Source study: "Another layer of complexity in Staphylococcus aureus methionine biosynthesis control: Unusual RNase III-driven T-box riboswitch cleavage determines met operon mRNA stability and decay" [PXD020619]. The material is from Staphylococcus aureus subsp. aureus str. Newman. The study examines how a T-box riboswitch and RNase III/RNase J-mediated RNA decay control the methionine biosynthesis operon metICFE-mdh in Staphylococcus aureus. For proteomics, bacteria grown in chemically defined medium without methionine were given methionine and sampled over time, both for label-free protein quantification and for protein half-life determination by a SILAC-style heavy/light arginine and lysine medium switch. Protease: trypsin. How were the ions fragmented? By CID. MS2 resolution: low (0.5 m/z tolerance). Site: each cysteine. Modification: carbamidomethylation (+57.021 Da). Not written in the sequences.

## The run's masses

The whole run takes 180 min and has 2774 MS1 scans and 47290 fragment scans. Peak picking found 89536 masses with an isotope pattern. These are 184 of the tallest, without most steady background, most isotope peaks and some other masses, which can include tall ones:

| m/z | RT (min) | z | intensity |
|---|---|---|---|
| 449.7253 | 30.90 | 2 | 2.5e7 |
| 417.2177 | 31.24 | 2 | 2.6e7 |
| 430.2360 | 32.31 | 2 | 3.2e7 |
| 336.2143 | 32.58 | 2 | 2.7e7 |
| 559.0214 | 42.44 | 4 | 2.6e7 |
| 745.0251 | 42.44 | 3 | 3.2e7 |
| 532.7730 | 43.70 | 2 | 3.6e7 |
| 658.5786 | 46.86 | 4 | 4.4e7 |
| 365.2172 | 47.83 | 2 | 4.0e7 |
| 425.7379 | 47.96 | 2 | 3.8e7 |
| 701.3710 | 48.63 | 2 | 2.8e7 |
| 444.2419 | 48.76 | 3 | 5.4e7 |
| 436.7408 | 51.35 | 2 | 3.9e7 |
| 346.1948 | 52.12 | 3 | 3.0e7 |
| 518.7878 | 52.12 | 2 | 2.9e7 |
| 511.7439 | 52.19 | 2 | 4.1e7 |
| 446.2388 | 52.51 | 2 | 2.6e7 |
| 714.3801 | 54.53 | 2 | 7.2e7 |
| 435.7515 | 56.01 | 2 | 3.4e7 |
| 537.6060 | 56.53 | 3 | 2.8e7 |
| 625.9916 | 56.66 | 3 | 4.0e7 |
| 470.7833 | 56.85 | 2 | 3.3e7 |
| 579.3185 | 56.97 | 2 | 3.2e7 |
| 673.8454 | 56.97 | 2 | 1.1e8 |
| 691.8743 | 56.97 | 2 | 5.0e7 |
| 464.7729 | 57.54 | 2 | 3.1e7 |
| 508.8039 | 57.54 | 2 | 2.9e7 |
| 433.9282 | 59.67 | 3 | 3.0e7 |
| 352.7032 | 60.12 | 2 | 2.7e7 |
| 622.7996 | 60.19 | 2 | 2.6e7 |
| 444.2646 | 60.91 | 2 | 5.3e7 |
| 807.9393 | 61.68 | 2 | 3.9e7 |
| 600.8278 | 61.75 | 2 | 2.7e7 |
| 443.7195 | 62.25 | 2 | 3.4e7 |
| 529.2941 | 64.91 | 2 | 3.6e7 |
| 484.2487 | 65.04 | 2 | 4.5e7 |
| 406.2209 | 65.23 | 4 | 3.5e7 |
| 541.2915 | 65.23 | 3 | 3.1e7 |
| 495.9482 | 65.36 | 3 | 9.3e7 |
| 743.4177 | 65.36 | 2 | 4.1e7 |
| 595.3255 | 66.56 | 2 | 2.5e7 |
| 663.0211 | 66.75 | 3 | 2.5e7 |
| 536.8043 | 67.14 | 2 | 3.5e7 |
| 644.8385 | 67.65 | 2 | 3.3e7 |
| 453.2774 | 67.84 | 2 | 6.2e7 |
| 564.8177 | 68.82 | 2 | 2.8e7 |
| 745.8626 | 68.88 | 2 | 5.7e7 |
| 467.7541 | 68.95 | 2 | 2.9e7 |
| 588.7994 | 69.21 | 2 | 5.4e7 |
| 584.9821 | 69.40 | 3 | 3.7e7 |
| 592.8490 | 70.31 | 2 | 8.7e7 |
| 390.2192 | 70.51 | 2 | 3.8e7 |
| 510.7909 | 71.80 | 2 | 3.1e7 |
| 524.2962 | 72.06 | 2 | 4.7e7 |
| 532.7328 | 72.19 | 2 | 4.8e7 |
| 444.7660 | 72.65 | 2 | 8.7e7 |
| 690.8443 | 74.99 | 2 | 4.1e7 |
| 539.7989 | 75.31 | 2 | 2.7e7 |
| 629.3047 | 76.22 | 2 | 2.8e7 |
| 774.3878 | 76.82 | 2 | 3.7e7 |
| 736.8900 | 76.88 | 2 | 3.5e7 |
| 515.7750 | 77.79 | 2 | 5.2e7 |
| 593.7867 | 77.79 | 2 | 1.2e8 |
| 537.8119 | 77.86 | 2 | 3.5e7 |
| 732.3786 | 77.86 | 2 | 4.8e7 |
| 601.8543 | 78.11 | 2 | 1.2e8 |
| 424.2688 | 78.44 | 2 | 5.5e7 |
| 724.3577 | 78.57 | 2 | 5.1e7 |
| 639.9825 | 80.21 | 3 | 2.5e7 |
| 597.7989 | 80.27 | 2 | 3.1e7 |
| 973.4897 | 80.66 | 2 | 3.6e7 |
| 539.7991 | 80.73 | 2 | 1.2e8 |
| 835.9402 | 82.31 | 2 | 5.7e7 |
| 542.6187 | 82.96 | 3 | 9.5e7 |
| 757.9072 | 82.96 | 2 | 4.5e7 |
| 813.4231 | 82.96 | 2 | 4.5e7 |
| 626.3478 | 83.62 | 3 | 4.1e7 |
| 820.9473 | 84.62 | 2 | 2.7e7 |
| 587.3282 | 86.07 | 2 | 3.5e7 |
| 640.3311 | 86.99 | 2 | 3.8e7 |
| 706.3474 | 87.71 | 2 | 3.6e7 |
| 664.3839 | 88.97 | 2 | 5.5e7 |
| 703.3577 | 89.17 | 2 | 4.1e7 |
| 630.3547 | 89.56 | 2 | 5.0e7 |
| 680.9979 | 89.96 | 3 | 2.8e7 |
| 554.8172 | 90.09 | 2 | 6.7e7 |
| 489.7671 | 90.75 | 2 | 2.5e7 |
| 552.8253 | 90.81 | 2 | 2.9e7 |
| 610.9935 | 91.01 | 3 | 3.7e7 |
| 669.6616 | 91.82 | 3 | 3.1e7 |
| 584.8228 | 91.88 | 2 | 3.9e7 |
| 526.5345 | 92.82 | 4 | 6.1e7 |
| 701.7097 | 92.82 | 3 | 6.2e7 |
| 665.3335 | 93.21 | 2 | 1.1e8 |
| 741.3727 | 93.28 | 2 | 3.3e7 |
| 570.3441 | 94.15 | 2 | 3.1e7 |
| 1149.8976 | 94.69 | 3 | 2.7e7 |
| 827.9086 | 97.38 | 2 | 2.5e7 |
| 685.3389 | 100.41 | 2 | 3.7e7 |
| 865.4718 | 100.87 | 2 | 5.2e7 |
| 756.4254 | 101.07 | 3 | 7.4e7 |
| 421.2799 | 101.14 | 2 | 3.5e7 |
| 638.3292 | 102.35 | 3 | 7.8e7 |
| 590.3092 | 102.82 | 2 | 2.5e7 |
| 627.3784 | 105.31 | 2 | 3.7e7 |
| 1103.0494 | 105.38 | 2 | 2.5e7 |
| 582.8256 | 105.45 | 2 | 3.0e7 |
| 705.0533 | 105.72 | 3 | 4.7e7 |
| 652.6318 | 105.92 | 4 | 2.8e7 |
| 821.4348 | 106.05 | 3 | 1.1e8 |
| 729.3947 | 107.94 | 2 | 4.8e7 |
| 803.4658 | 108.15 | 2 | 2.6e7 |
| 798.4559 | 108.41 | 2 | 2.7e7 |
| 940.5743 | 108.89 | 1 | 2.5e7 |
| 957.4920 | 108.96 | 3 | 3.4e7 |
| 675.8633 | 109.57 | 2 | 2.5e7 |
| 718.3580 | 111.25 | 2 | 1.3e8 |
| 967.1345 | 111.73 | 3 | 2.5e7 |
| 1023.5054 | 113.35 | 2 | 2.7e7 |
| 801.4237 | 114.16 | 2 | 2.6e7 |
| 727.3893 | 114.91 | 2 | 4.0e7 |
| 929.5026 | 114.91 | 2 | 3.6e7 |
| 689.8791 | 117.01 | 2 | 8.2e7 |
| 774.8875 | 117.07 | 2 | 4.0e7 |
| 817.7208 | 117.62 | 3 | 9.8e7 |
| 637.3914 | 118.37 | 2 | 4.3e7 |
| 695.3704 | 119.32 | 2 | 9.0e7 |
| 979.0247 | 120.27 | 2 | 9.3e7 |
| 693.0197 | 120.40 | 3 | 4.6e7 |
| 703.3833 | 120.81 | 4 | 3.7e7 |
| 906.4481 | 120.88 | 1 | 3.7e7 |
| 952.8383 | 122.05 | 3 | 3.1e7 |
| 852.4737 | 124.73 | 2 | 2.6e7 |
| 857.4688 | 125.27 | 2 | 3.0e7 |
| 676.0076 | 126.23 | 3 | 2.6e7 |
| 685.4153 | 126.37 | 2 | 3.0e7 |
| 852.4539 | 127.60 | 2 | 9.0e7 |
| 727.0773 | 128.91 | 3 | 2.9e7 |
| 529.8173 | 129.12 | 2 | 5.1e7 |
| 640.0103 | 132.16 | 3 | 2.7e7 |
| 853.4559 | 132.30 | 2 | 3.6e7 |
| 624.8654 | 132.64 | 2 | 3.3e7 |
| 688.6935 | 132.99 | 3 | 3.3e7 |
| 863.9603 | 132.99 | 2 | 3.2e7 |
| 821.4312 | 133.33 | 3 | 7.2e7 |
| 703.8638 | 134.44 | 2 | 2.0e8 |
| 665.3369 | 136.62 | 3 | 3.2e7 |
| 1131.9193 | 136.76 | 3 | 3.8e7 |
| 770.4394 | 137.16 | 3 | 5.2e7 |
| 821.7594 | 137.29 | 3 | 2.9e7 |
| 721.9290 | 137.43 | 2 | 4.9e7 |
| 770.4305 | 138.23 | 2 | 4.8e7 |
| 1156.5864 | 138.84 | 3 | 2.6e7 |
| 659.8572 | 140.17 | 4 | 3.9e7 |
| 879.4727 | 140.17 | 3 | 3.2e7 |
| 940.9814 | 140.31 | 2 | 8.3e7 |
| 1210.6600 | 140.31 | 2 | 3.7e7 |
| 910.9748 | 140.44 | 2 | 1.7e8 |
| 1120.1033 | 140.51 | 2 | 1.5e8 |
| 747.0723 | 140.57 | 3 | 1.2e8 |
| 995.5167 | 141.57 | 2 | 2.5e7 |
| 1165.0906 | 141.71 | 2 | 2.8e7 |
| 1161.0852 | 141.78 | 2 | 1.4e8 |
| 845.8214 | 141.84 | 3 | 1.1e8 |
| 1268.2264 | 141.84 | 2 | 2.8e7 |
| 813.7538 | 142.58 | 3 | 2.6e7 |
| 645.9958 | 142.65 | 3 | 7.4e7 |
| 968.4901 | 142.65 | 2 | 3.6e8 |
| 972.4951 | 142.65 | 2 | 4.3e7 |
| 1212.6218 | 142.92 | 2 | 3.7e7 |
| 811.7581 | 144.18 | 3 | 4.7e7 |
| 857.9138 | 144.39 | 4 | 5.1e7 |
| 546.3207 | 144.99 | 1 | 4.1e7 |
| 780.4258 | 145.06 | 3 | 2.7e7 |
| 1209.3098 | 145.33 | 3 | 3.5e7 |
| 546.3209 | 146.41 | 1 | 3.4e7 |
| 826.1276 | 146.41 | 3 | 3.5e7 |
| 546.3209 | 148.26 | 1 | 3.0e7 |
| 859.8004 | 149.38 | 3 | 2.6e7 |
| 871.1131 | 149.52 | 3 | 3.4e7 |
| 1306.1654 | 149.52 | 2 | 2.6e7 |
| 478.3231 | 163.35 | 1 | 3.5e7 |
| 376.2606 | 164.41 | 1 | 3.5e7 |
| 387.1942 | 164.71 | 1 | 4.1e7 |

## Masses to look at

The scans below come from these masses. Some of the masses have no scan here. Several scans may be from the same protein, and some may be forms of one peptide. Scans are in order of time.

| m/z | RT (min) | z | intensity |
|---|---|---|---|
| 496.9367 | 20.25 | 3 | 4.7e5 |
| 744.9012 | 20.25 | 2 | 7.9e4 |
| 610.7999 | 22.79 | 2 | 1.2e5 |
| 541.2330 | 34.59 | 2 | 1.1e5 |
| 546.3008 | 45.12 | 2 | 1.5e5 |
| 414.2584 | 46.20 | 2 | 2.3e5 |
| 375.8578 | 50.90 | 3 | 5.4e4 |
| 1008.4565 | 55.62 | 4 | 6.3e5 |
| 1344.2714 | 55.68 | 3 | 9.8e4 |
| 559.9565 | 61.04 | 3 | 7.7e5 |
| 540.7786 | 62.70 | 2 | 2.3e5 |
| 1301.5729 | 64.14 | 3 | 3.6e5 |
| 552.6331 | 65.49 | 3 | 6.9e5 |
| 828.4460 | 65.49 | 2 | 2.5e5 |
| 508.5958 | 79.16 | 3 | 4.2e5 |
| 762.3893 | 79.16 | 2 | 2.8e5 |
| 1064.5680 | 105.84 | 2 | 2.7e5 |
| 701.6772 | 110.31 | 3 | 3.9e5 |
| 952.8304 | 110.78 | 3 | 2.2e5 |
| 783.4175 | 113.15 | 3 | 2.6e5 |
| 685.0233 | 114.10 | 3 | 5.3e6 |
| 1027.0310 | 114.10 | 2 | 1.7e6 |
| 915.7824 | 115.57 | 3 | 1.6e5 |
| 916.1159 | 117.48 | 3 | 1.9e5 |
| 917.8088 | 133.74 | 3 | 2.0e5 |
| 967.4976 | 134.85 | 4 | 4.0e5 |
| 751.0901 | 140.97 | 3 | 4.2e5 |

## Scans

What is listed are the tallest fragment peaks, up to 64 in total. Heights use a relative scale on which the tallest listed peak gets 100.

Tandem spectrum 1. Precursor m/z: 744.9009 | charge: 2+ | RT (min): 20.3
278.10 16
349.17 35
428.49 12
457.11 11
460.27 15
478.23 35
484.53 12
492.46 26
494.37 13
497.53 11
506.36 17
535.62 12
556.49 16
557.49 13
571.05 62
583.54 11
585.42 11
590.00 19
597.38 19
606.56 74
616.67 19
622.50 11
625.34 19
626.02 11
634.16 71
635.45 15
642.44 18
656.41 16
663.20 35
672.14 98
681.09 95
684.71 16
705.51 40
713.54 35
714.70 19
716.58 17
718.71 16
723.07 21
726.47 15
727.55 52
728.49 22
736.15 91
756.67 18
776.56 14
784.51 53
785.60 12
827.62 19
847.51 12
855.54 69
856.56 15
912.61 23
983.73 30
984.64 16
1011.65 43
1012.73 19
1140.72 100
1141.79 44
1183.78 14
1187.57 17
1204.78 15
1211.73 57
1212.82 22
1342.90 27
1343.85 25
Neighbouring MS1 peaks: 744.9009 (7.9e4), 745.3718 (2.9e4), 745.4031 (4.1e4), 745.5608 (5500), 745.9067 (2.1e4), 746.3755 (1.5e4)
Assignment: KRQTQAAAGVEAMK
Confidence: 99%
From: Cell division protein FtsZ (ftsZ, P0A031)
Ion assignments: 278.10 [y2+ +MK]; 349.17 [y3+ +A]; 478.23 [y4+ +E]; 705.51 [y7+ +AGV]; 776.56 [y8+ +A]; 847.51 [y9+ +A]; 1204.78 [y12+ +QTQ]; 681.09 [y13++ +R]; 642.44 [b5+]; 713.54 [b6+ +A]; 784.51 [b7+ +A]; 855.54 [b8+ +A]; 428.49 [b8++]; 912.61 [b9+ +G]; 1011.65 [b10+ +V]; 506.36 [b10++]; 1140.72 [b11+ +E]; 571.05 [b11++]; 1211.73 [b12+ +A]; 606.56 [b12++]; 460.27 [y4-H2O+]; 625.34 [b5-NH3+]; 1183.78 [a12+]; 672.14 [b13++ or y13-H2O++]; 736.15 [p-H2O++]; 714.70 [b6+ M+1]; 785.60 [b7+ M+1]; 856.56 [b8+ M+1]; 1012.73 [b10+ M+1]; 1141.79 [b11+ M+1]; 1212.82 [b12+ M+1]

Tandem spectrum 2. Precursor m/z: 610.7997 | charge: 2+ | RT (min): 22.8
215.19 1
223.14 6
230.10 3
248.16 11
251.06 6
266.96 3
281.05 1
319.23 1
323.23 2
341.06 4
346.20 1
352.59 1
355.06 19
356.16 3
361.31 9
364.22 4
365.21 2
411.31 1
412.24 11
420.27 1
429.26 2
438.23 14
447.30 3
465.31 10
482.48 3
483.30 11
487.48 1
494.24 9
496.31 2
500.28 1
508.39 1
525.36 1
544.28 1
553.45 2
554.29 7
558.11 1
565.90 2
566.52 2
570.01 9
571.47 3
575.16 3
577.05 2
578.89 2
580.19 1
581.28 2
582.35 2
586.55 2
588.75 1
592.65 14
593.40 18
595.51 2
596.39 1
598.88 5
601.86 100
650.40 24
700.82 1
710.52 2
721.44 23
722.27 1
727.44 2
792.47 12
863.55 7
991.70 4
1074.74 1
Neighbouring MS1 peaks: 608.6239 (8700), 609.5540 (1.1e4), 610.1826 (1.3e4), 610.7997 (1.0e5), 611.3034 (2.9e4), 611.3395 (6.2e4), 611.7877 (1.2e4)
Assignment: QTQAAAGVEAM(ox)K
Confidence: 99%
From: Cell division protein FtsZ (ftsZ, P0A031)
Ion assignments: 494.24 [y4+]; 593.40 [y5+ +V]; 650.40 [y6+ +G]; 721.44 [y7+ +A]; 361.31 [y7++]; 792.47 [y8+ +A]; 863.55 [y9+ +A]; 991.70 [y10+ +Q]; 230.10 [b2+ +QT]; 429.26 [b4+ +QA]; 571.47 [b6+ +AA]; 727.44 [b8+ +GV]; 412.24 [b4-NH3+]; 483.30 [b5-NH3+]; 554.29 [b6-NH3+]; 710.52 [b8-NH3+]; 601.86 [p-H2O++]; 722.27 [y7+ M+1]

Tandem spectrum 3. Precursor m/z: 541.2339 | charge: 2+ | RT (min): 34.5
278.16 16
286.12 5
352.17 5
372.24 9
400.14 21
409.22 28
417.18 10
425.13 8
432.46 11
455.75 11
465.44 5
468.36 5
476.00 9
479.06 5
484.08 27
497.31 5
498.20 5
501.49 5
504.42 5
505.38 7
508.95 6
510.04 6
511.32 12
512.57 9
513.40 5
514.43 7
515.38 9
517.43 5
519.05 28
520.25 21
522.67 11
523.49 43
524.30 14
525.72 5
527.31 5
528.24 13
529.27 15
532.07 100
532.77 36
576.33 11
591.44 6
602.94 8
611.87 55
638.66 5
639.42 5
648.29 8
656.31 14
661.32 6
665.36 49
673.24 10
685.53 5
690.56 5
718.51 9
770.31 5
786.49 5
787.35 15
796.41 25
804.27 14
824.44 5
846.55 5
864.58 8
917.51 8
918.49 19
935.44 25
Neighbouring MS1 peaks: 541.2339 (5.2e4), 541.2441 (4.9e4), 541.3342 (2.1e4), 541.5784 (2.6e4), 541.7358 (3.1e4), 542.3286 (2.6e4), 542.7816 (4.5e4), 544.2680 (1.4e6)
Assignment: GGGNMQQMMK
Confidence: 99%
From: Nucleoid-associated protein NWMN_0443 (NWMN_0443, A6QED3)
Ion assignments: 278.16 [y2+ +MK]; 409.22 [y3+ +M]; 665.36 [y5+ +QQ]; 796.41 [y6+ +M]; 455.75 [y7++ +N]; 286.12 [b4+]; 417.18 [b5+ +M]; 673.24 [b7+ +QQ]; 804.27 [b8+ +M]; 935.44 [b9+ +M]; 648.29 [y5-NH3+]; 400.14 [b5-NH3+]; 527.31 [b6-H2O+]; 528.24 [b6-NH3+]; 656.31 [b7-NH3+]; 787.35 [b8-NH3+]; 917.51 [b9-H2O+]; 532.07 [p-H2O++]

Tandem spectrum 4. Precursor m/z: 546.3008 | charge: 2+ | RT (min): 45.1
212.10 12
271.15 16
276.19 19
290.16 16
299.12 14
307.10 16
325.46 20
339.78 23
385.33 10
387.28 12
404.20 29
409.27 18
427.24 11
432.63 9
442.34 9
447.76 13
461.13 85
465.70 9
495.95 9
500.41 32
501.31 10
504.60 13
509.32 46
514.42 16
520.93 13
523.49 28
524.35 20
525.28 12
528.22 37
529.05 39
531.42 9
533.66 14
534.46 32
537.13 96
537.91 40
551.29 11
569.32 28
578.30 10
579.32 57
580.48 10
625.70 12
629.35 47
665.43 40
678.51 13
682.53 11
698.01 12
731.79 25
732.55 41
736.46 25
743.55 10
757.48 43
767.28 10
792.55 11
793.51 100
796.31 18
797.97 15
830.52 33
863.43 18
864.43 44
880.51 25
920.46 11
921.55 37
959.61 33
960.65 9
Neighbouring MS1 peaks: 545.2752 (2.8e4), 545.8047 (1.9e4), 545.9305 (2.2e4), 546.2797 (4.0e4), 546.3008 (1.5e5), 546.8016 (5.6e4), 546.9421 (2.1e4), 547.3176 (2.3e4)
Assignment: GLGAGANPEIGK(+8)
Confidence: 99%
From: Cell division protein FtsZ (ftsZ, P0A031)
Ion assignments: 212.10 [y2+ +GK(+8)]; 551.29 [y5+ +PEI]; 665.43 [y6+ +N]; 736.46 [y7+ +A]; 793.51 [y8+ +G]; 864.43 [y9+ +A]; 921.55 [y10+ +G]; 299.12 [b4+]; 427.24 [b6+ +GA]; 880.51 [b10+]; 409.27 [b6-H2O+]; 863.43 [b10-NH3+]; 920.46 [b11-NH3+]; 271.15 [a4+]; 537.13 [p-H2O++]

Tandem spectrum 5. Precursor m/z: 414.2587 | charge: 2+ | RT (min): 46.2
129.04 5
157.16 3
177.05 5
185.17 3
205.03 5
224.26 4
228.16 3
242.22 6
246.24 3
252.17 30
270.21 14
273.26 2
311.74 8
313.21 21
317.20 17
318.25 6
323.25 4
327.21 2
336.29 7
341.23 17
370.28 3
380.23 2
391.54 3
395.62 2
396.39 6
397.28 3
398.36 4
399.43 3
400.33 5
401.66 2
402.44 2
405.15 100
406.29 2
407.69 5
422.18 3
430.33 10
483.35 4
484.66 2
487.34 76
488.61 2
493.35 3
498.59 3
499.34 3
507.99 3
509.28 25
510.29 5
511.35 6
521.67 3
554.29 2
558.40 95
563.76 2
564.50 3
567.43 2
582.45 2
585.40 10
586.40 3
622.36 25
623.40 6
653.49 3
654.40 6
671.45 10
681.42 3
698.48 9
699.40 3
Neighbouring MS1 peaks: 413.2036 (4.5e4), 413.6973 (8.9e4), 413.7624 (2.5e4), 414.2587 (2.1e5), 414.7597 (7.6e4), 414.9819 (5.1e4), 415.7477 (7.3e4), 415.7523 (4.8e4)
Assignment: QVVALAAR
Confidence: 99%
From: Uncharacterized protein (QU38_02680, A0AA40JQD8)
Ion assignments: 246.24 [y2+ +AR]; 317.20 [y3+ +A]; 430.33 [y4+ +L]; 398.36 [b4+]; 511.35 [b5+ +L]; 653.49 [b7+ +AA]; 157.16 [y1-H2O+]; 380.23 [b4-H2O+]; 493.35 [b5-H2O+]; 405.15 [p-H2O++]

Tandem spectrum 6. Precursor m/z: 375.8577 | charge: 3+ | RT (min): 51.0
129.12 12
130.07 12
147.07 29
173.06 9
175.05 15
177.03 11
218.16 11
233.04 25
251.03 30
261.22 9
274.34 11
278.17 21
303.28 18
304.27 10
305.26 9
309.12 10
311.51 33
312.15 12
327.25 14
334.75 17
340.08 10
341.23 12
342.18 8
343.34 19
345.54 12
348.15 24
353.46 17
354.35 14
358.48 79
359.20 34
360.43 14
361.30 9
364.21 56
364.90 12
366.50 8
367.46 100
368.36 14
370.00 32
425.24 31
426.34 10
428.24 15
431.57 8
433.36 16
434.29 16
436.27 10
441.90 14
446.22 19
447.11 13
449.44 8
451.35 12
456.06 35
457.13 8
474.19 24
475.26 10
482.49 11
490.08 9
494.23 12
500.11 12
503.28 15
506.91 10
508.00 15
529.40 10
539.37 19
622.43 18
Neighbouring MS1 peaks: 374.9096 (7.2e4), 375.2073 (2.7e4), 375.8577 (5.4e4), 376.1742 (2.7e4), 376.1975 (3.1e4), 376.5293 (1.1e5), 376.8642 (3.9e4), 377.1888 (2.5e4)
Assignment: no reliable match

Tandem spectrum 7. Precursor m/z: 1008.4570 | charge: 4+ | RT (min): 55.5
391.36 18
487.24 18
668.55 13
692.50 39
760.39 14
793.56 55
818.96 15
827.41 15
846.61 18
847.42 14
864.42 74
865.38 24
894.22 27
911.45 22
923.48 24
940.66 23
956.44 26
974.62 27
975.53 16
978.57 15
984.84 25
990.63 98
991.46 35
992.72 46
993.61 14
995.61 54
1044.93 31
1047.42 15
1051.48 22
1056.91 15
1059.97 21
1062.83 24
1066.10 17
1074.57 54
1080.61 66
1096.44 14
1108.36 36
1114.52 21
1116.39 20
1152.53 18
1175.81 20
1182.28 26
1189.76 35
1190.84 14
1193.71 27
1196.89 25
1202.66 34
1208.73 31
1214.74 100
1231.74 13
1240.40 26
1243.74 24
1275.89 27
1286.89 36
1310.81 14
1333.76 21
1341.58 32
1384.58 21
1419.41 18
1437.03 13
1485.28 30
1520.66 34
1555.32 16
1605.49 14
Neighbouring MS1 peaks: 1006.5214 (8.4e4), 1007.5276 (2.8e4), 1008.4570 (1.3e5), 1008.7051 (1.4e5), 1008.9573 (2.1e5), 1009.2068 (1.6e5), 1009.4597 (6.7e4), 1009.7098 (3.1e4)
Assignment: KSGSTGFGTSVNTSSNATSKDESFTSNSSNAQATDSVSER
Confidence: 90%
From: Cell division protein FtsZ (ftsZ, P0A031)
Ion assignments: 391.36 [y3+ +SER]; 692.50 [y6+ +DSV]; 793.56 [y7+ +T]; 864.42 [y8+ +A]; 992.72 [y9+ +Q]; 1116.39 [b23++]; 1189.76 [b24++ +F]; 1240.40 [b25++ +T]; 1384.58 [b28++ +SNS]; 923.48 [b28+++]; 1520.66 [b31++ +SNA]; 1056.91 [b32+++ +Q]; 1080.61 [b33+++ +A]; 1152.53 [b35+++ +TD]; 846.61 [y8-H2O+]; 974.62 [y9-H2O+]; 1333.76 [y13-H2O+]; 827.41 [b25+++ or y16++]; 865.38 [y8+ M+1]; 975.53 [y9-H2O+ M+1]; 993.61 [y9+ M+1]

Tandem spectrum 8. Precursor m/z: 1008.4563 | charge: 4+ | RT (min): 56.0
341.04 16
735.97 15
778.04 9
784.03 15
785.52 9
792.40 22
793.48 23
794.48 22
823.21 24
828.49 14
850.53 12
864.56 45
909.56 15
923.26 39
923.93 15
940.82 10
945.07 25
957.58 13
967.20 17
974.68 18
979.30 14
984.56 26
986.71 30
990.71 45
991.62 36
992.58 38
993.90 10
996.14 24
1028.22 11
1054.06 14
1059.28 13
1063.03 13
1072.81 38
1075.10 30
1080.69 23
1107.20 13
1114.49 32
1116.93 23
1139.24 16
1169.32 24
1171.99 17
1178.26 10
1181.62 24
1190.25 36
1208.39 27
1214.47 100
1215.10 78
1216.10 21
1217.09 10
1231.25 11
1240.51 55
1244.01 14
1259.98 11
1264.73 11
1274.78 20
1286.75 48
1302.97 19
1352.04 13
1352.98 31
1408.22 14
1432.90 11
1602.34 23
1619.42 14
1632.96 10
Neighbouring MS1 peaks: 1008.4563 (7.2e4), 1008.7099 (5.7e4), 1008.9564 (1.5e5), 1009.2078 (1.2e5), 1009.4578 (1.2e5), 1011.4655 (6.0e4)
Same precursor as scan 7 and at about the same time. The peaks in common include that scan's b25++, b28+++, y7+, y8+ and y9+.
Assignment: KSGSTGFGTSVNTSSNATSKDESFTSNSSNAQATDSVSER
Confidence: 90%
From: Cell division protein FtsZ (ftsZ, P0A031)
Ion assignments: 793.48 [y7+]; 864.56 [y8+ +A]; 992.58 [y9+ +Q]; 1264.73 [y12+ +SNA]; 1259.98 [y24++]; 1171.99 [y34+++]; 792.40 [b17++]; 1072.81 [b22++]; 1240.51 [b25++ +SFT]; 923.26 [b28+++ +SNS]; 1214.47 [b37+++]; 1107.20 [b23-H2O++]; 1231.25 [b25-H2O++]; 1274.78 [b26-H2O++]

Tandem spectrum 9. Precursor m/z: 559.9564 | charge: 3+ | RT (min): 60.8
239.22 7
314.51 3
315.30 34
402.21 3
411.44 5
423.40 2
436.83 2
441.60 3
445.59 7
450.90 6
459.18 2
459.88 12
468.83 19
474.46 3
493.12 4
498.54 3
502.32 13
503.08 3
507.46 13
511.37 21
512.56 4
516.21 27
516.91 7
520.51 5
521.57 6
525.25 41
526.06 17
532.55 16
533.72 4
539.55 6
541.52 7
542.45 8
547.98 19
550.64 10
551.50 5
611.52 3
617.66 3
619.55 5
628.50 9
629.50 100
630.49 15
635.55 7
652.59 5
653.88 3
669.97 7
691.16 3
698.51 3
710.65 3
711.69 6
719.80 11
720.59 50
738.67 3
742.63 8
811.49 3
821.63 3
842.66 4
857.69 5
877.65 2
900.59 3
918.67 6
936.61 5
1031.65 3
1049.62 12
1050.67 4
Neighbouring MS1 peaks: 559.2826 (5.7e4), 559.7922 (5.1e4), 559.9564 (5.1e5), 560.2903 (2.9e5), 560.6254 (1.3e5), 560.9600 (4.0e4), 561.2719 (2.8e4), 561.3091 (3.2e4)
Assignment: THTTK(+8)EDDIPSFIR(+10)
Confidence: 99%
From: Cell division protein FtsZ (ftsZ, P0A031)
Ion assignments: 532.55 [y4+]; 629.50 [y5+ +P]; 315.30 [y5++]; 742.63 [y6+ +I]; 857.69 [y7+ +D]; 619.55 [y10++ +K(+8)ED]; 669.97 [y11++ +T]; 720.59 [y12++ +T]; 239.22 [b2+ +TH]; 821.63 [b7+]; 411.44 [b7++]; 936.61 [b8+ +D]; 468.83 [b8++]; 1049.62 [b9+ +I]; 525.25 [b9++]; 691.16 [b12++ +PSF]; 611.52 [y5-H2O+]; 423.40 [b4-H2O+]; 459.88 [b8-H2O++]; 1031.65 [b9-H2O+]; 533.72 [y4+ M+1]; 630.49 [y5+ M+1]; 1050.67 [b9+ M+1]

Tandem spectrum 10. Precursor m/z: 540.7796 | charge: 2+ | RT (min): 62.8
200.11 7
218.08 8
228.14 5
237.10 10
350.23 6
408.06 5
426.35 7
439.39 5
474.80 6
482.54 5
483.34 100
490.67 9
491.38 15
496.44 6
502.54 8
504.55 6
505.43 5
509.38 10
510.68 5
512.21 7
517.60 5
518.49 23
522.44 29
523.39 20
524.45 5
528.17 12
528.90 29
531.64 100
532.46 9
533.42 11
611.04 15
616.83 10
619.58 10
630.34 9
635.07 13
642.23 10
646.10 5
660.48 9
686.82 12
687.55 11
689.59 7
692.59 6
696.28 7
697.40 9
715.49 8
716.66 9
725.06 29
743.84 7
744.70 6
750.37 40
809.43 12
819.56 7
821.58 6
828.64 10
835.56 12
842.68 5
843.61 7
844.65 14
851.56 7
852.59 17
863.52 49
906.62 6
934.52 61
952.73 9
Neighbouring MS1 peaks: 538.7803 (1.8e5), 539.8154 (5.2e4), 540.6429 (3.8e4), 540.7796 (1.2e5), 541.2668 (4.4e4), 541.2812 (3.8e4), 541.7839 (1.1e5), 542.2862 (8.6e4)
Assignment: DRFEAMLAK
Confidence: 99%
From: Aminotransferase (NWMN_2460, A0A0H3KF73)
Ion assignments: 218.08 [y2+ +AK]; 533.42 [y5+ +AML]; 809.43 [y7+ +FE]; 483.34 [y8++ +R]; 750.37 [b6+]; 863.52 [b7+ +L]; 934.52 [b8+ +A]; 200.11 [y2-H2O+]; 531.64 [p-H2O++]

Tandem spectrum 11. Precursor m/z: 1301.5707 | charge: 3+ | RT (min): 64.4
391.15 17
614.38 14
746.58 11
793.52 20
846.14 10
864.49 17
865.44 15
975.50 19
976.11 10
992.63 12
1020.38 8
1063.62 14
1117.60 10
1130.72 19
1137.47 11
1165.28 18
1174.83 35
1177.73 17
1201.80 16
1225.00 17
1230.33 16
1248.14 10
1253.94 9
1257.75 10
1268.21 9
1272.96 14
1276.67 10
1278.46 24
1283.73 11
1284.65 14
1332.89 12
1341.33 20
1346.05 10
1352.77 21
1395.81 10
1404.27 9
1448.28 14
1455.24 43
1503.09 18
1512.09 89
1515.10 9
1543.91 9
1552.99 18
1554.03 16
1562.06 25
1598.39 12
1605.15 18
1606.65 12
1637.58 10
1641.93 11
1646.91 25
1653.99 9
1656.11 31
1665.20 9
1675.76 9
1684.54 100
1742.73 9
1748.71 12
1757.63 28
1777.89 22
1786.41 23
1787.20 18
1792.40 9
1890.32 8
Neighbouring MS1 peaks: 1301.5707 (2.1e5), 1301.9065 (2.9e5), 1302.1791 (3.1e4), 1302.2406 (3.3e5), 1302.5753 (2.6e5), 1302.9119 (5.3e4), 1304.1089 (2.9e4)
Compared with scan 8, the neutral mass is about 128.11 Da lighter. The peaks in common include that scan's y7+, y8+ and y9+.
Assignment: SGSTGFGTSVNTSSNATSKDESFTSNSSNAQATDSVSER
Confidence: 90%
From: Cell division protein FtsZ (ftsZ, P0A031)
Ion assignments: 391.15 [y3+ +SER]; 793.52 [y7+]; 864.49 [y8+ +A]; 992.63 [y9+ +Q]; 1063.62 [y10+ +A]; 1177.73 [y11+ +N]; 1653.99 [y16+]; 1130.72 [y21++]; 1404.27 [y27++]; 1512.09 [y29++ +NT]; 1605.15 [y31++ +SV]; 1757.63 [y34++ +FGT]; 1253.94 [y37+++ +STG]; 1272.96 [y38+++ +G]; 1276.67 [b26++]; 1606.65 [b33++]; 975.50 [y9-NH3+]; 1225.00 [y23++ or y36+++]

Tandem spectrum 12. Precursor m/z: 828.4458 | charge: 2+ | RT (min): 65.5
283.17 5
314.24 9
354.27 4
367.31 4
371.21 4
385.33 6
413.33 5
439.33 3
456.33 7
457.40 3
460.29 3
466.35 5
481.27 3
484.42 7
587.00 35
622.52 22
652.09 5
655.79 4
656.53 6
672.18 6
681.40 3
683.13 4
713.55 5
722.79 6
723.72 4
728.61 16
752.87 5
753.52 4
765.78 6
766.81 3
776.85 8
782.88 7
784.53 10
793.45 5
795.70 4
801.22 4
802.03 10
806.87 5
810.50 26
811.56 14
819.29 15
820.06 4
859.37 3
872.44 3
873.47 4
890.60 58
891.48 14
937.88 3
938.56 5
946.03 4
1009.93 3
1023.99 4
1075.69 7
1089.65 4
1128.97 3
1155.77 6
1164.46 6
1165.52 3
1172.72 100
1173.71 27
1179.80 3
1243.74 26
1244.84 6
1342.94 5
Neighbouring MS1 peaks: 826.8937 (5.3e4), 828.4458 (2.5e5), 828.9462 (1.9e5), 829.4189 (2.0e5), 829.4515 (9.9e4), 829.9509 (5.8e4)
Assignment: SILVAPGKPFGENGNR
Confidence: 99%
From: Aminotransferase (NWMN_2460, A0A0H3KF73)
Ion assignments: 460.29 [y4+]; 793.45 [y7+ +FGE]; 890.60 [y8+ +P]; 1075.69 [y10+ +GK]; 1172.72 [y11+ +P]; 587.00 [y11++]; 1243.74 [y12+ +A]; 622.52 [y12++]; 1342.94 [y13+ +V]; 728.61 [y14++ +L]; 314.24 [b3+ +SIL]; 413.33 [b4+ +V]; 484.42 [b5+ +A]; 872.44 [y8-H2O+]; 873.47 [y8-NH3+]; 466.35 [b5-H2O+]; 1179.80 [b12-NH3+]; 385.33 [a4+]; 819.29 [p-H2O++]; 891.48 [y8+ M+1]; 1173.71 [y11+ M+1]; 1244.84 [y12+ M+1]

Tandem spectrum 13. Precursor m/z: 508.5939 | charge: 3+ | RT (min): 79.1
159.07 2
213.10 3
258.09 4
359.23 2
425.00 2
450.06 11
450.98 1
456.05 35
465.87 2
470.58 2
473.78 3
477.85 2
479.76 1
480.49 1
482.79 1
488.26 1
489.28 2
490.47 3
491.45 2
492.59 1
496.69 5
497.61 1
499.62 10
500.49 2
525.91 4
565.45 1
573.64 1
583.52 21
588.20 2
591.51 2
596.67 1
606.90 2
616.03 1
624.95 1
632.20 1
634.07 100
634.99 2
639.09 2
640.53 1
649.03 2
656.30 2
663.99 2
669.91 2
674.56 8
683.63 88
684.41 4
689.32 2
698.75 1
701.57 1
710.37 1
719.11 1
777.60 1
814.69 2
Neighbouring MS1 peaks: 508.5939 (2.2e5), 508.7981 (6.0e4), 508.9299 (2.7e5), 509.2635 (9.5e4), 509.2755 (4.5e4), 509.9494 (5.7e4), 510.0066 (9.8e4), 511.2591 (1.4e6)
Assignment: SAVTDSDGIIKFDR
Confidence: 99%
From: Tryptophan--tRNA ligase (trpS, P67592)
Ion assignments: 525.91 [y9++]; 583.52 [y10++ +D]; 634.07 [y11++ +T]; 683.63 [y12++ +V]; 456.05 [y12+++]; 159.07 [b2+ +SA]; 258.09 [b3+ +V]; 359.23 [b4+ +T]; 450.06 [y12-H2O+++]

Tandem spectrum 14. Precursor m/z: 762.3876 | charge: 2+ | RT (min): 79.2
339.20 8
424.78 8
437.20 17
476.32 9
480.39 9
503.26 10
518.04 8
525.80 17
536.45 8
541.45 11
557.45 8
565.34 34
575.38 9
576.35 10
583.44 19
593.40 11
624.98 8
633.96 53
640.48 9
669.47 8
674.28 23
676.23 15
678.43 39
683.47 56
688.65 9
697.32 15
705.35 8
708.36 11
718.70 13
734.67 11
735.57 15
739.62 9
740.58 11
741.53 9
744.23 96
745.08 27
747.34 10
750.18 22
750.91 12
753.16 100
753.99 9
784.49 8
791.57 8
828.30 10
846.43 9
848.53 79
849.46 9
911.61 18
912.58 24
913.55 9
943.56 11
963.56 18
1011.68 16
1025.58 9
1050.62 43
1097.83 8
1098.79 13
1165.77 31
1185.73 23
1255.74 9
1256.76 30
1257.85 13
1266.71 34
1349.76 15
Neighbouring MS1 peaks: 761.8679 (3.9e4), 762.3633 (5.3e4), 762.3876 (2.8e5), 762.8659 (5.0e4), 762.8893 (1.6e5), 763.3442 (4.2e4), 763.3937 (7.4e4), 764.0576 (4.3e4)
Same neutral mass as scan 13, in a different charge state and at about the same time. The peaks in common include scan 13's y9++, y10++, y11++ and y12++.
Assignment: SAVTDSDGIIKFDR
Confidence: 99%
From: Tryptophan--tRNA ligase (trpS, P67592)
Ion assignments: 437.20 [y3+ +FDR]; 565.34 [y4+ +K]; 678.43 [y5+ +I]; 791.57 [y6+ +I]; 848.53 [y7+ +G]; 424.78 [y7++]; 963.56 [y8+ +D]; 1050.62 [y9+ +S]; 525.80 [y9++]; 1165.77 [y10+ +D]; 583.44 [y10++]; 1266.71 [y11+ +T]; 633.96 [y11++]; 683.47 [y12++ +V]; 676.23 [b7+]; 846.43 [b9+ +GI]; 1349.76 [b13+]; 624.98 [y11-H2O++]; 705.35 [a8+]; 753.16 [p-H2O++]; 849.46 [y7+ M+1]

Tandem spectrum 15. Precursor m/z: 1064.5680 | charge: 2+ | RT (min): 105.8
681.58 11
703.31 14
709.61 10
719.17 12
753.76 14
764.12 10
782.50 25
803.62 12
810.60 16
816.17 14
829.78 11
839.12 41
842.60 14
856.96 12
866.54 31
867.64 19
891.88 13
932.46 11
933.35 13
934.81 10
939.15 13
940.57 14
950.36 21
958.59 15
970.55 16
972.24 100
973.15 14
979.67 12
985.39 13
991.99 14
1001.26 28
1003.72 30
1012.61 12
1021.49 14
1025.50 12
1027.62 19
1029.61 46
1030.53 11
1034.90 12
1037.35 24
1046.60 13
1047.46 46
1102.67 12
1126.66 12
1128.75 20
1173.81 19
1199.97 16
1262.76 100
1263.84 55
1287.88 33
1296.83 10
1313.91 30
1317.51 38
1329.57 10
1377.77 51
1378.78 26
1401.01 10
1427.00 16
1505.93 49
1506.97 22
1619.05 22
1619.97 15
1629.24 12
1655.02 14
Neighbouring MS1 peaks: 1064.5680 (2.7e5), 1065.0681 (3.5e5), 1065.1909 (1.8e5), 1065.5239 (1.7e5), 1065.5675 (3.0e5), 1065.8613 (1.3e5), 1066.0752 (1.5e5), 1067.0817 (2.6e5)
Assignment: ANPNIIKDPELIEEITYR
Confidence: 90%
From: Aspartokinase (thrA, A0A0H3KCK0)
Ion assignments: 681.58 [y5+]; 1262.76 [y10+]; 1377.77 [y11+ +D]; 1505.93 [y12+ +K]; 753.76 [y12++]; 1619.05 [y13+ +I]; 972.24 [y16++ +PNI]; 866.54 [b8+]; 867.64 [b8+ M+1]; 1263.84 [y10+ M+1]; 1378.78 [y11+ M+1]; 1506.97 [y12+ M+1]; 1619.97 [y13+ M+1]

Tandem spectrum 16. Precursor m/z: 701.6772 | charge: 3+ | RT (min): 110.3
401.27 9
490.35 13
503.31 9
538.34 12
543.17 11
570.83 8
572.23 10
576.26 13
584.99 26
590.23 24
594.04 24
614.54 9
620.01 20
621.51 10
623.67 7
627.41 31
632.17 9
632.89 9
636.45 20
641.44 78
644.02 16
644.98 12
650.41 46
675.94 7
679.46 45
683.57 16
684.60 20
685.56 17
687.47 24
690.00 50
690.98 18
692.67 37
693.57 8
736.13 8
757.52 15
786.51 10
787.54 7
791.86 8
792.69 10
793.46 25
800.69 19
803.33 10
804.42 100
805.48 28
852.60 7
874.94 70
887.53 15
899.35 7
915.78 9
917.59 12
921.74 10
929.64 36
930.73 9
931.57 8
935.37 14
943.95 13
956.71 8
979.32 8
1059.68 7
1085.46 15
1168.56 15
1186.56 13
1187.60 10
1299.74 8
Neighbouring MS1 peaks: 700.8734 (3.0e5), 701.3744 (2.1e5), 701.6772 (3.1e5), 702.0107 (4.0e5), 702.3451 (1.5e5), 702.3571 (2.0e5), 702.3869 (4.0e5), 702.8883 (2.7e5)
Assignment: TDLYKGDYETLVDSIQDK
Confidence: 99%
From: Metallo-beta-lactamase superfamily protein (NWMN_1449, A0A0H3KGQ4)
Ion assignments: 503.31 [y4+]; 590.23 [y5+ +S]; 804.42 [y7+ +VD]; 917.59 [y8+ +L]; 887.53 [y15++]; 943.95 [y16++ +L]; 621.51 [b5+]; 793.46 [b7+ +GD]; 1085.46 [b9+ +YE]; 543.17 [b9++]; 1186.56 [b10+ +T]; 594.04 [b10++]; 1299.74 [b11+ +L]; 650.41 [b11++]; 757.52 [b13++ +VD]; 921.74 [b16++ +SIQ]; 979.32 [b17++ +D]; 899.35 [y8-H2O+]; 1168.56 [b10-H2O+]; 584.99 [b10-H2O++]; 641.44 [b11-H2O++]; 805.48 [y7+ M+1]; 1187.60 [b10+ M+1]

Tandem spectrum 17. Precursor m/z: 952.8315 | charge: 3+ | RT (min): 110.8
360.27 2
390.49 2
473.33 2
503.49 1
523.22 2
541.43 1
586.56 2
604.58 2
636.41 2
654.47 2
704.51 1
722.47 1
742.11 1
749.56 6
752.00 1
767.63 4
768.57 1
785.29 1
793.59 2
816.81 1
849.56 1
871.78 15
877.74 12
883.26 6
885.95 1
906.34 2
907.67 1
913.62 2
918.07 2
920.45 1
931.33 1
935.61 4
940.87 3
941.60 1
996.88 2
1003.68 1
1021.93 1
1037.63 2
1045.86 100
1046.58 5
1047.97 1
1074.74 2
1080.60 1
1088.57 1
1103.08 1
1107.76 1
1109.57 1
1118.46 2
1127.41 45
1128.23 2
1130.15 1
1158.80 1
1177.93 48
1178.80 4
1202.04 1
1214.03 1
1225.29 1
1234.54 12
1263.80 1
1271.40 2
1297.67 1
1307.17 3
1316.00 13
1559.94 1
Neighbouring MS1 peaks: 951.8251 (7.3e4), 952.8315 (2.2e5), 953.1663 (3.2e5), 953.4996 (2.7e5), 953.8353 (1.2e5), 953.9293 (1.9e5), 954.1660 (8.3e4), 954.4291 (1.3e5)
Assignment: LIYLTYPNNPTGSTATKEVFDEAIAK
Confidence: 90%
From: Aminotransferase (NWMN_2460, A0A0H3KF73)
Ion assignments: 883.26 [y17++]; 1045.86 [y20++ +PNN]; 1127.41 [y21++ +Y]; 1177.93 [y22++ +T]; 1234.54 [y23++ +L]; 1316.00 [y24++ +Y]; 877.74 [y24+++]; 767.63 [b6+]; 749.56 [b6-H2O+]; 871.78 [y24-H2O+++ or y24-NH3+++]; 768.57 [b6+ M+1]

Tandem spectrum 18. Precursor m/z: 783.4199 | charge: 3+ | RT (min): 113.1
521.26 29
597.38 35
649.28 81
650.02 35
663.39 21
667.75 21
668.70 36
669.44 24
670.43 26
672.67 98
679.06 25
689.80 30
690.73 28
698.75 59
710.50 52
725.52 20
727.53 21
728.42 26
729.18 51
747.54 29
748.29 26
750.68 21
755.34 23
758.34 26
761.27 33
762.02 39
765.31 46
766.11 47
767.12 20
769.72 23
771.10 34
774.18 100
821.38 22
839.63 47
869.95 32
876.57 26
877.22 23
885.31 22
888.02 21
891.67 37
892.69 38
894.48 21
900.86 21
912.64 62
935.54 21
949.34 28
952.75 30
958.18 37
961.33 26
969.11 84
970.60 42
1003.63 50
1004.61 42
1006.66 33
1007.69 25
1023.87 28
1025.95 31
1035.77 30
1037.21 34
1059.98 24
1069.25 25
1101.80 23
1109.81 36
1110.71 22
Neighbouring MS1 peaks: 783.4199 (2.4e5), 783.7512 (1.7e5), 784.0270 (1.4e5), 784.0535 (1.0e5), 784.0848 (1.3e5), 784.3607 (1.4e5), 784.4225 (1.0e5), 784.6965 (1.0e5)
Assignment: NPSILASENGKDVAIEIYSLSK
Confidence: 99%
From: Aminotransferase (NWMN_2460, A0A0H3KF73)
Ion assignments: 597.38 [y5+]; 710.50 [y6+ +I]; 839.63 [y7+ +E]; 952.75 [y8+ +I]; 877.22 [y16++]; 912.64 [y17++ +A]; 969.11 [y18++ +L]; 1025.95 [y19++ +I]; 1069.25 [y20++ +S]; 663.39 [b13++]; 755.34 [b15++ +AI]; 876.57 [b17++ +EI]; 958.18 [b18++ +Y]; 1101.80 [b21++ +SLS]; 935.54 [y8-NH3+]

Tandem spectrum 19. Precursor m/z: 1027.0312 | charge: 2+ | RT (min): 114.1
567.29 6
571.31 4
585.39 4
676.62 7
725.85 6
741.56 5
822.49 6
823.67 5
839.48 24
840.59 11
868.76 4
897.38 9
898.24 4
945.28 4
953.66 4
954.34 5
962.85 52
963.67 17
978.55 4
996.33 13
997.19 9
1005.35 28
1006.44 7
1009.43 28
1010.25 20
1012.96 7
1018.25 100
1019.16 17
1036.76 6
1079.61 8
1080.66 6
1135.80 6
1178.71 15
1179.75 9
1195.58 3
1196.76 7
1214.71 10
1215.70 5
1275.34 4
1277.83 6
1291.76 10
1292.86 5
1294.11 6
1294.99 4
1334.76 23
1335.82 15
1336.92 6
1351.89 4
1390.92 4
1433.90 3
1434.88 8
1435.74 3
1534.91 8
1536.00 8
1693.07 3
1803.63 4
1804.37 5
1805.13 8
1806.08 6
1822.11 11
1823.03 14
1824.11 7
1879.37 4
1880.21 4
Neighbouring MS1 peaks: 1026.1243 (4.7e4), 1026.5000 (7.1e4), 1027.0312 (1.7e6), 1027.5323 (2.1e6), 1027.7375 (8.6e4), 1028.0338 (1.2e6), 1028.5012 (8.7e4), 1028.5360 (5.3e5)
Assignment: EMGALTVGVVTRPFSFEGR
Confidence: 99%
From: Cell division protein FtsZ (ftsZ, P0A031)
Ion assignments: 839.48 [y7+]; 1195.58 [y10+ +VTR]; 1351.89 [y12+ +GV]; 676.62 [y12++]; 868.76 [y16++]; 897.38 [y17++ +G]; 962.85 [y18++ +M]; 1214.71 [b12+]; 1693.07 [b16+]; 1822.11 [b17+ +E]; 822.49 [y7-NH3+]; 978.55 [y8-NH3+]; 1079.61 [y9-NH3+]; 1178.71 [y10-NH3+]; 1277.83 [y11-NH3+]; 1334.76 [y12-NH3+]; 1433.90 [y13-NH3+]; 1534.91 [y14-NH3+]; 585.39 [b6-H2O+]; 741.56 [b8-H2O+]; 1196.76 [b12-H2O+]; 1805.13 [b17-NH3+]; 1018.25 [p-H2O++]; 840.59 [y7+ M+1]; 1080.66 [y9-NH3+ M+1]; 1179.75 [y10-NH3+ M+1]; 1215.70 [b12+ M+1]; 1335.82 [y12-NH3+ M+1]; 1536.00 [y14-NH3+ M+1]; 1806.08 [b17-NH3+ M+1]; 1823.03 [b17+ M+1]

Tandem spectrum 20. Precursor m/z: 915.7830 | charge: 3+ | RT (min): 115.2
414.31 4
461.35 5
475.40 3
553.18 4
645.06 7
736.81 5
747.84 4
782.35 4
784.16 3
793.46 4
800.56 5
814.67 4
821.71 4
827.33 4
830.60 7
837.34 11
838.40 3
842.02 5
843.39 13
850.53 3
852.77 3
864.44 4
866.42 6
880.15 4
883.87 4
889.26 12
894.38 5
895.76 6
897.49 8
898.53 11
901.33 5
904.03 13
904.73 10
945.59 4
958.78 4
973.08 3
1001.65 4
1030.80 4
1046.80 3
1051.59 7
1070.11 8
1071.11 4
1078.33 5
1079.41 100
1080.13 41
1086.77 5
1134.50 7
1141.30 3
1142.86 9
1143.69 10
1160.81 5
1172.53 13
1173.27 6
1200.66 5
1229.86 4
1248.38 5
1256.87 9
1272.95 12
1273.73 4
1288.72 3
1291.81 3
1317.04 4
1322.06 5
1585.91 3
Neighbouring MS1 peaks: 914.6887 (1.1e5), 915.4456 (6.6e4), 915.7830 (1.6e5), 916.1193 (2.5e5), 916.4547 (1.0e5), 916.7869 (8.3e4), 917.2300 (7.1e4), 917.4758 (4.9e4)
Assignment: MIDHGMNNVEFIAINTDGQALNLSK
Confidence: 99%
From: Cell division protein FtsZ (ftsZ, P0A031)
Ion assignments: 461.35 [y4+]; 830.60 [y8+]; 945.59 [y9+ +D]; 1288.72 [b11+]; 736.81 [b13++ +IA]; 1585.91 [b14+ +I]; 793.46 [b14++]; 850.53 [b15++ +N]; 1086.77 [b20++]; 1142.86 [b21++ +L]; 1256.87 [b23++ +NL]; 782.35 [b7-NH3+]

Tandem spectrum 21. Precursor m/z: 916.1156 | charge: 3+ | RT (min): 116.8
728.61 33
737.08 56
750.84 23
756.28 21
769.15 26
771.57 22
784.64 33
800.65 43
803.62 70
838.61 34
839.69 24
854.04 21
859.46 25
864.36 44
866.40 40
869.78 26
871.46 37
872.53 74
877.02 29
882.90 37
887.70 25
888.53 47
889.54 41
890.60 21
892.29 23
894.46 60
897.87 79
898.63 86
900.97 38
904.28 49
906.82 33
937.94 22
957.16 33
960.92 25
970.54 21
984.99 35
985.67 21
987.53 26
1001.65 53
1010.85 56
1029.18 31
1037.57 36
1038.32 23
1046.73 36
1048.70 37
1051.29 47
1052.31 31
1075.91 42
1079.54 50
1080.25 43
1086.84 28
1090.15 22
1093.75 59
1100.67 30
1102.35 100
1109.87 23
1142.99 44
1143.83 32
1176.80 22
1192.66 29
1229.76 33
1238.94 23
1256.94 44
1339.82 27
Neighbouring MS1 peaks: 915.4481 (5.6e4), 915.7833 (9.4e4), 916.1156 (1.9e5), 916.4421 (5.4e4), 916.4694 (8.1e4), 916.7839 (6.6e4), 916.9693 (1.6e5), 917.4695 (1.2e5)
Assignment: MIDHGMNNVEFIAINTDGQALNLSK at M+1
Confidence: 25%
From: Cell division protein FtsZ (ftsZ, P0A031), if the peptide is right
Ion assignments: 1046.73 [y10+]; 737.08 [b13++]; 900.97 [b16++ +INT]; 1051.29 [b19++ +DGQ]; 1086.84 [b20++ +A]; 1142.99 [b21++ +L]; 1256.94 [b23++ +NL]

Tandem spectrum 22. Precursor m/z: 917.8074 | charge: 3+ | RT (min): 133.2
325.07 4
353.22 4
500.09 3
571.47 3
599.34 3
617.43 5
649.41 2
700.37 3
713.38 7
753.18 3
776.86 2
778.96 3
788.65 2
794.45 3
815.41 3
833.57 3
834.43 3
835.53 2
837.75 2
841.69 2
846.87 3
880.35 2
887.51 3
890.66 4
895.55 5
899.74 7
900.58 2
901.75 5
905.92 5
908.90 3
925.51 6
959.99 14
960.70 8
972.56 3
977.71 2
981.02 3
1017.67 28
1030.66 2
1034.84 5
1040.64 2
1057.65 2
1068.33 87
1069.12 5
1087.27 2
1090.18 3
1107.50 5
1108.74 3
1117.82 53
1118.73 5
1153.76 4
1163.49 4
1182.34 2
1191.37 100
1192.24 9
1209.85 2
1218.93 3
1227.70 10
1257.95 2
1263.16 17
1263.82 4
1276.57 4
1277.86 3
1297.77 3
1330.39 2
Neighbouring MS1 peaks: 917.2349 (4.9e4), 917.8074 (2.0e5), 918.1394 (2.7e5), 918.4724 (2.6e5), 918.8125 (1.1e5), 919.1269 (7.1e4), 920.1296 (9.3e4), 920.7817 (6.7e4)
Assignment: EAGIFVTDVPQEAQILDSAYSEIKK
Confidence: 90%
From: Aspartokinase (thrA, A0A0H3KCK0)
Ion assignments: 925.51 [y8+]; 1040.64 [y9+ +D]; 1153.76 [y10+ +L]; 959.99 [y17++]; 1017.67 [y18++ +D]; 1068.33 [y19++ +T]; 1117.82 [y20++ +V]; 1191.37 [y21++ +F]; 617.43 [b6+]; 833.57 [b8+ +TD]; 353.22 [b4-H2O+]

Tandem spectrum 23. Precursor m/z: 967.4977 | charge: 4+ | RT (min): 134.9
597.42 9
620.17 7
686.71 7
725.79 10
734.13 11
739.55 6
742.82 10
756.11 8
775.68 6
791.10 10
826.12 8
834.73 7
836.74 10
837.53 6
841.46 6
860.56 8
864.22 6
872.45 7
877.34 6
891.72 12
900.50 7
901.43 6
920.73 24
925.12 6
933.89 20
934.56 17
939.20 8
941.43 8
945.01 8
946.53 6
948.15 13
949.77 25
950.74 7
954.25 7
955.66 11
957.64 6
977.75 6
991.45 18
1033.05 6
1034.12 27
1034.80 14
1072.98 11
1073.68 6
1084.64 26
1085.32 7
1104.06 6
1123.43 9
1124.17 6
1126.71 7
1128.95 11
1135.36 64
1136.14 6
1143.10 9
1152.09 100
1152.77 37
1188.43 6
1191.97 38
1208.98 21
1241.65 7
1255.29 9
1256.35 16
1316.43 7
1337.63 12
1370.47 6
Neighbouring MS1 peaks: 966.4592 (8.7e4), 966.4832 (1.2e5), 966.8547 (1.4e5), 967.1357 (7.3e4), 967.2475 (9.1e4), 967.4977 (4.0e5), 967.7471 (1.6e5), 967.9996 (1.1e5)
Assignment: VTHFNDEATLLNEITTINPNEVVINDNISDNLKR at M+1
Confidence: 90%
From: DNA mismatch repair protein MutS (mutS, A6QGJ4)
Ion assignments: 920.73 [y16++]; 977.75 [y17++ +N]; 1034.12 [y18++ +I]; 1084.64 [y19++ +T]; 1135.36 [y20++ +T]; 1191.97 [y21++ +I]; 1256.35 [y22++ +E]; 1241.65 [b11+]; 742.82 [b13++ +NE]; 900.50 [b16++ +ITT]; 941.43 [y8-H2O+]; 1337.63 [b12-H2O+]; 948.15 [b17-H2O++]

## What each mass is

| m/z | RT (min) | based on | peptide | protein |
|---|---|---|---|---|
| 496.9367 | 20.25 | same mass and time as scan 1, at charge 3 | KRQTQAAAGVEAMK | ftsZ |
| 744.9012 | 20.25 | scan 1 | KRQTQAAAGVEAMK | ftsZ |
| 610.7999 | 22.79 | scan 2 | QTQAAAGVEAM(ox)K | ftsZ |
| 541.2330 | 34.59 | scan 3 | GGGNMQQMMK | NWMN_0443 |
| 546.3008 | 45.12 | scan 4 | GLGAGANPEIGK(+8) | ftsZ |
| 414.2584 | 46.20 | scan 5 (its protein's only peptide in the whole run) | QVVALAAR | Uncharacterized protein (A0AA40JQD8) (rests on one peptide) |
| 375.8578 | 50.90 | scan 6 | unknown | - |
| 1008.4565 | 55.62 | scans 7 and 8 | KSGSTGFGTSVNTSSNATSKDESFTSNSSNAQATDSVSER | ftsZ |
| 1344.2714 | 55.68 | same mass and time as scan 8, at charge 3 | KSGSTGFGTSVNTSSNATSKDESFTSNSSNAQATDSVSER | ftsZ |
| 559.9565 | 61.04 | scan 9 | THTTK(+8)EDDIPSFIR(+10) | ftsZ |
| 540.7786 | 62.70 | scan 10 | DRFEAMLAK | Aminotransferase (A0A0H3KF73) |
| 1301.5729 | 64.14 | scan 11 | SGSTGFGTSVNTSSNATSKDESFTSNSSNAQATDSVSER | ftsZ |
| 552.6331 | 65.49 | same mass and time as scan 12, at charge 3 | SILVAPGKPFGENGNR | Aminotransferase (A0A0H3KF73) |
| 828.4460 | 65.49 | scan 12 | SILVAPGKPFGENGNR | Aminotransferase (A0A0H3KF73) |
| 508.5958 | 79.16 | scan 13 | SAVTDSDGIIKFDR | trpS |
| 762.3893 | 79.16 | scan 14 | SAVTDSDGIIKFDR | trpS |
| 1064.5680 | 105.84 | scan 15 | ANPNIIKDPELIEEITYR | thrA |
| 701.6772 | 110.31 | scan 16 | TDLYKGDYETLVDSIQDK | Metallo-beta-lactamase superfamily protein (A0A0H3KGQ4) |
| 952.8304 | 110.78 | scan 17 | LIYLTYPNNPTGSTATKEVFDEAIAK | Aminotransferase (A0A0H3KF73) |
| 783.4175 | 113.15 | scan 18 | NPSILASENGKDVAIEIYSLSK | Aminotransferase (A0A0H3KF73) |
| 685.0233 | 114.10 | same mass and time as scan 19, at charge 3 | EMGALTVGVVTRPFSFEGR | ftsZ |
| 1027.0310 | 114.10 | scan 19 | EMGALTVGVVTRPFSFEGR | ftsZ |
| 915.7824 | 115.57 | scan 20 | MIDHGMNNVEFIAINTDGQALNLSK | ftsZ |
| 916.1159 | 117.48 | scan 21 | MIDHGMNNVEFIAINTDGQALNLSK at M+1 (only a guess) | ftsZ, if the peptide is right |
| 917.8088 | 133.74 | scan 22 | EAGIFVTDVPQEAQILDSAYSEIKK | thrA |
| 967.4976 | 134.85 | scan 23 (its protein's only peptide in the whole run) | VTHFNDEATLLNEITTINPNEVVINDNISDNLKR at M+1 | mutS (rests on one peptide) |
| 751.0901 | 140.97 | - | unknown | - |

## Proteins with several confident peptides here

- Scans 1, 2, 4, 7, 8, 9, 11, 19 and 20: 8 peptides of Cell division protein FtsZ (ftsZ, P0A031). These scans cover residues 30-54, 68-79, 123-155 and 325-378 of its 390 residues. Scan 21 may belong here too.
- Scans 10, 12, 17 and 18: 4 peptides of Aminotransferase (NWMN_2460, A0A0H3KF73). These scans cover residues 164-189, 212-233, 297-305 and 341-356 of its 384 residues.
- Scans 15 and 22: 2 peptides of Aspartokinase (thrA, A0A0H3KCK0). These scans cover residues 149-173 and 231-248 of its 464 residues.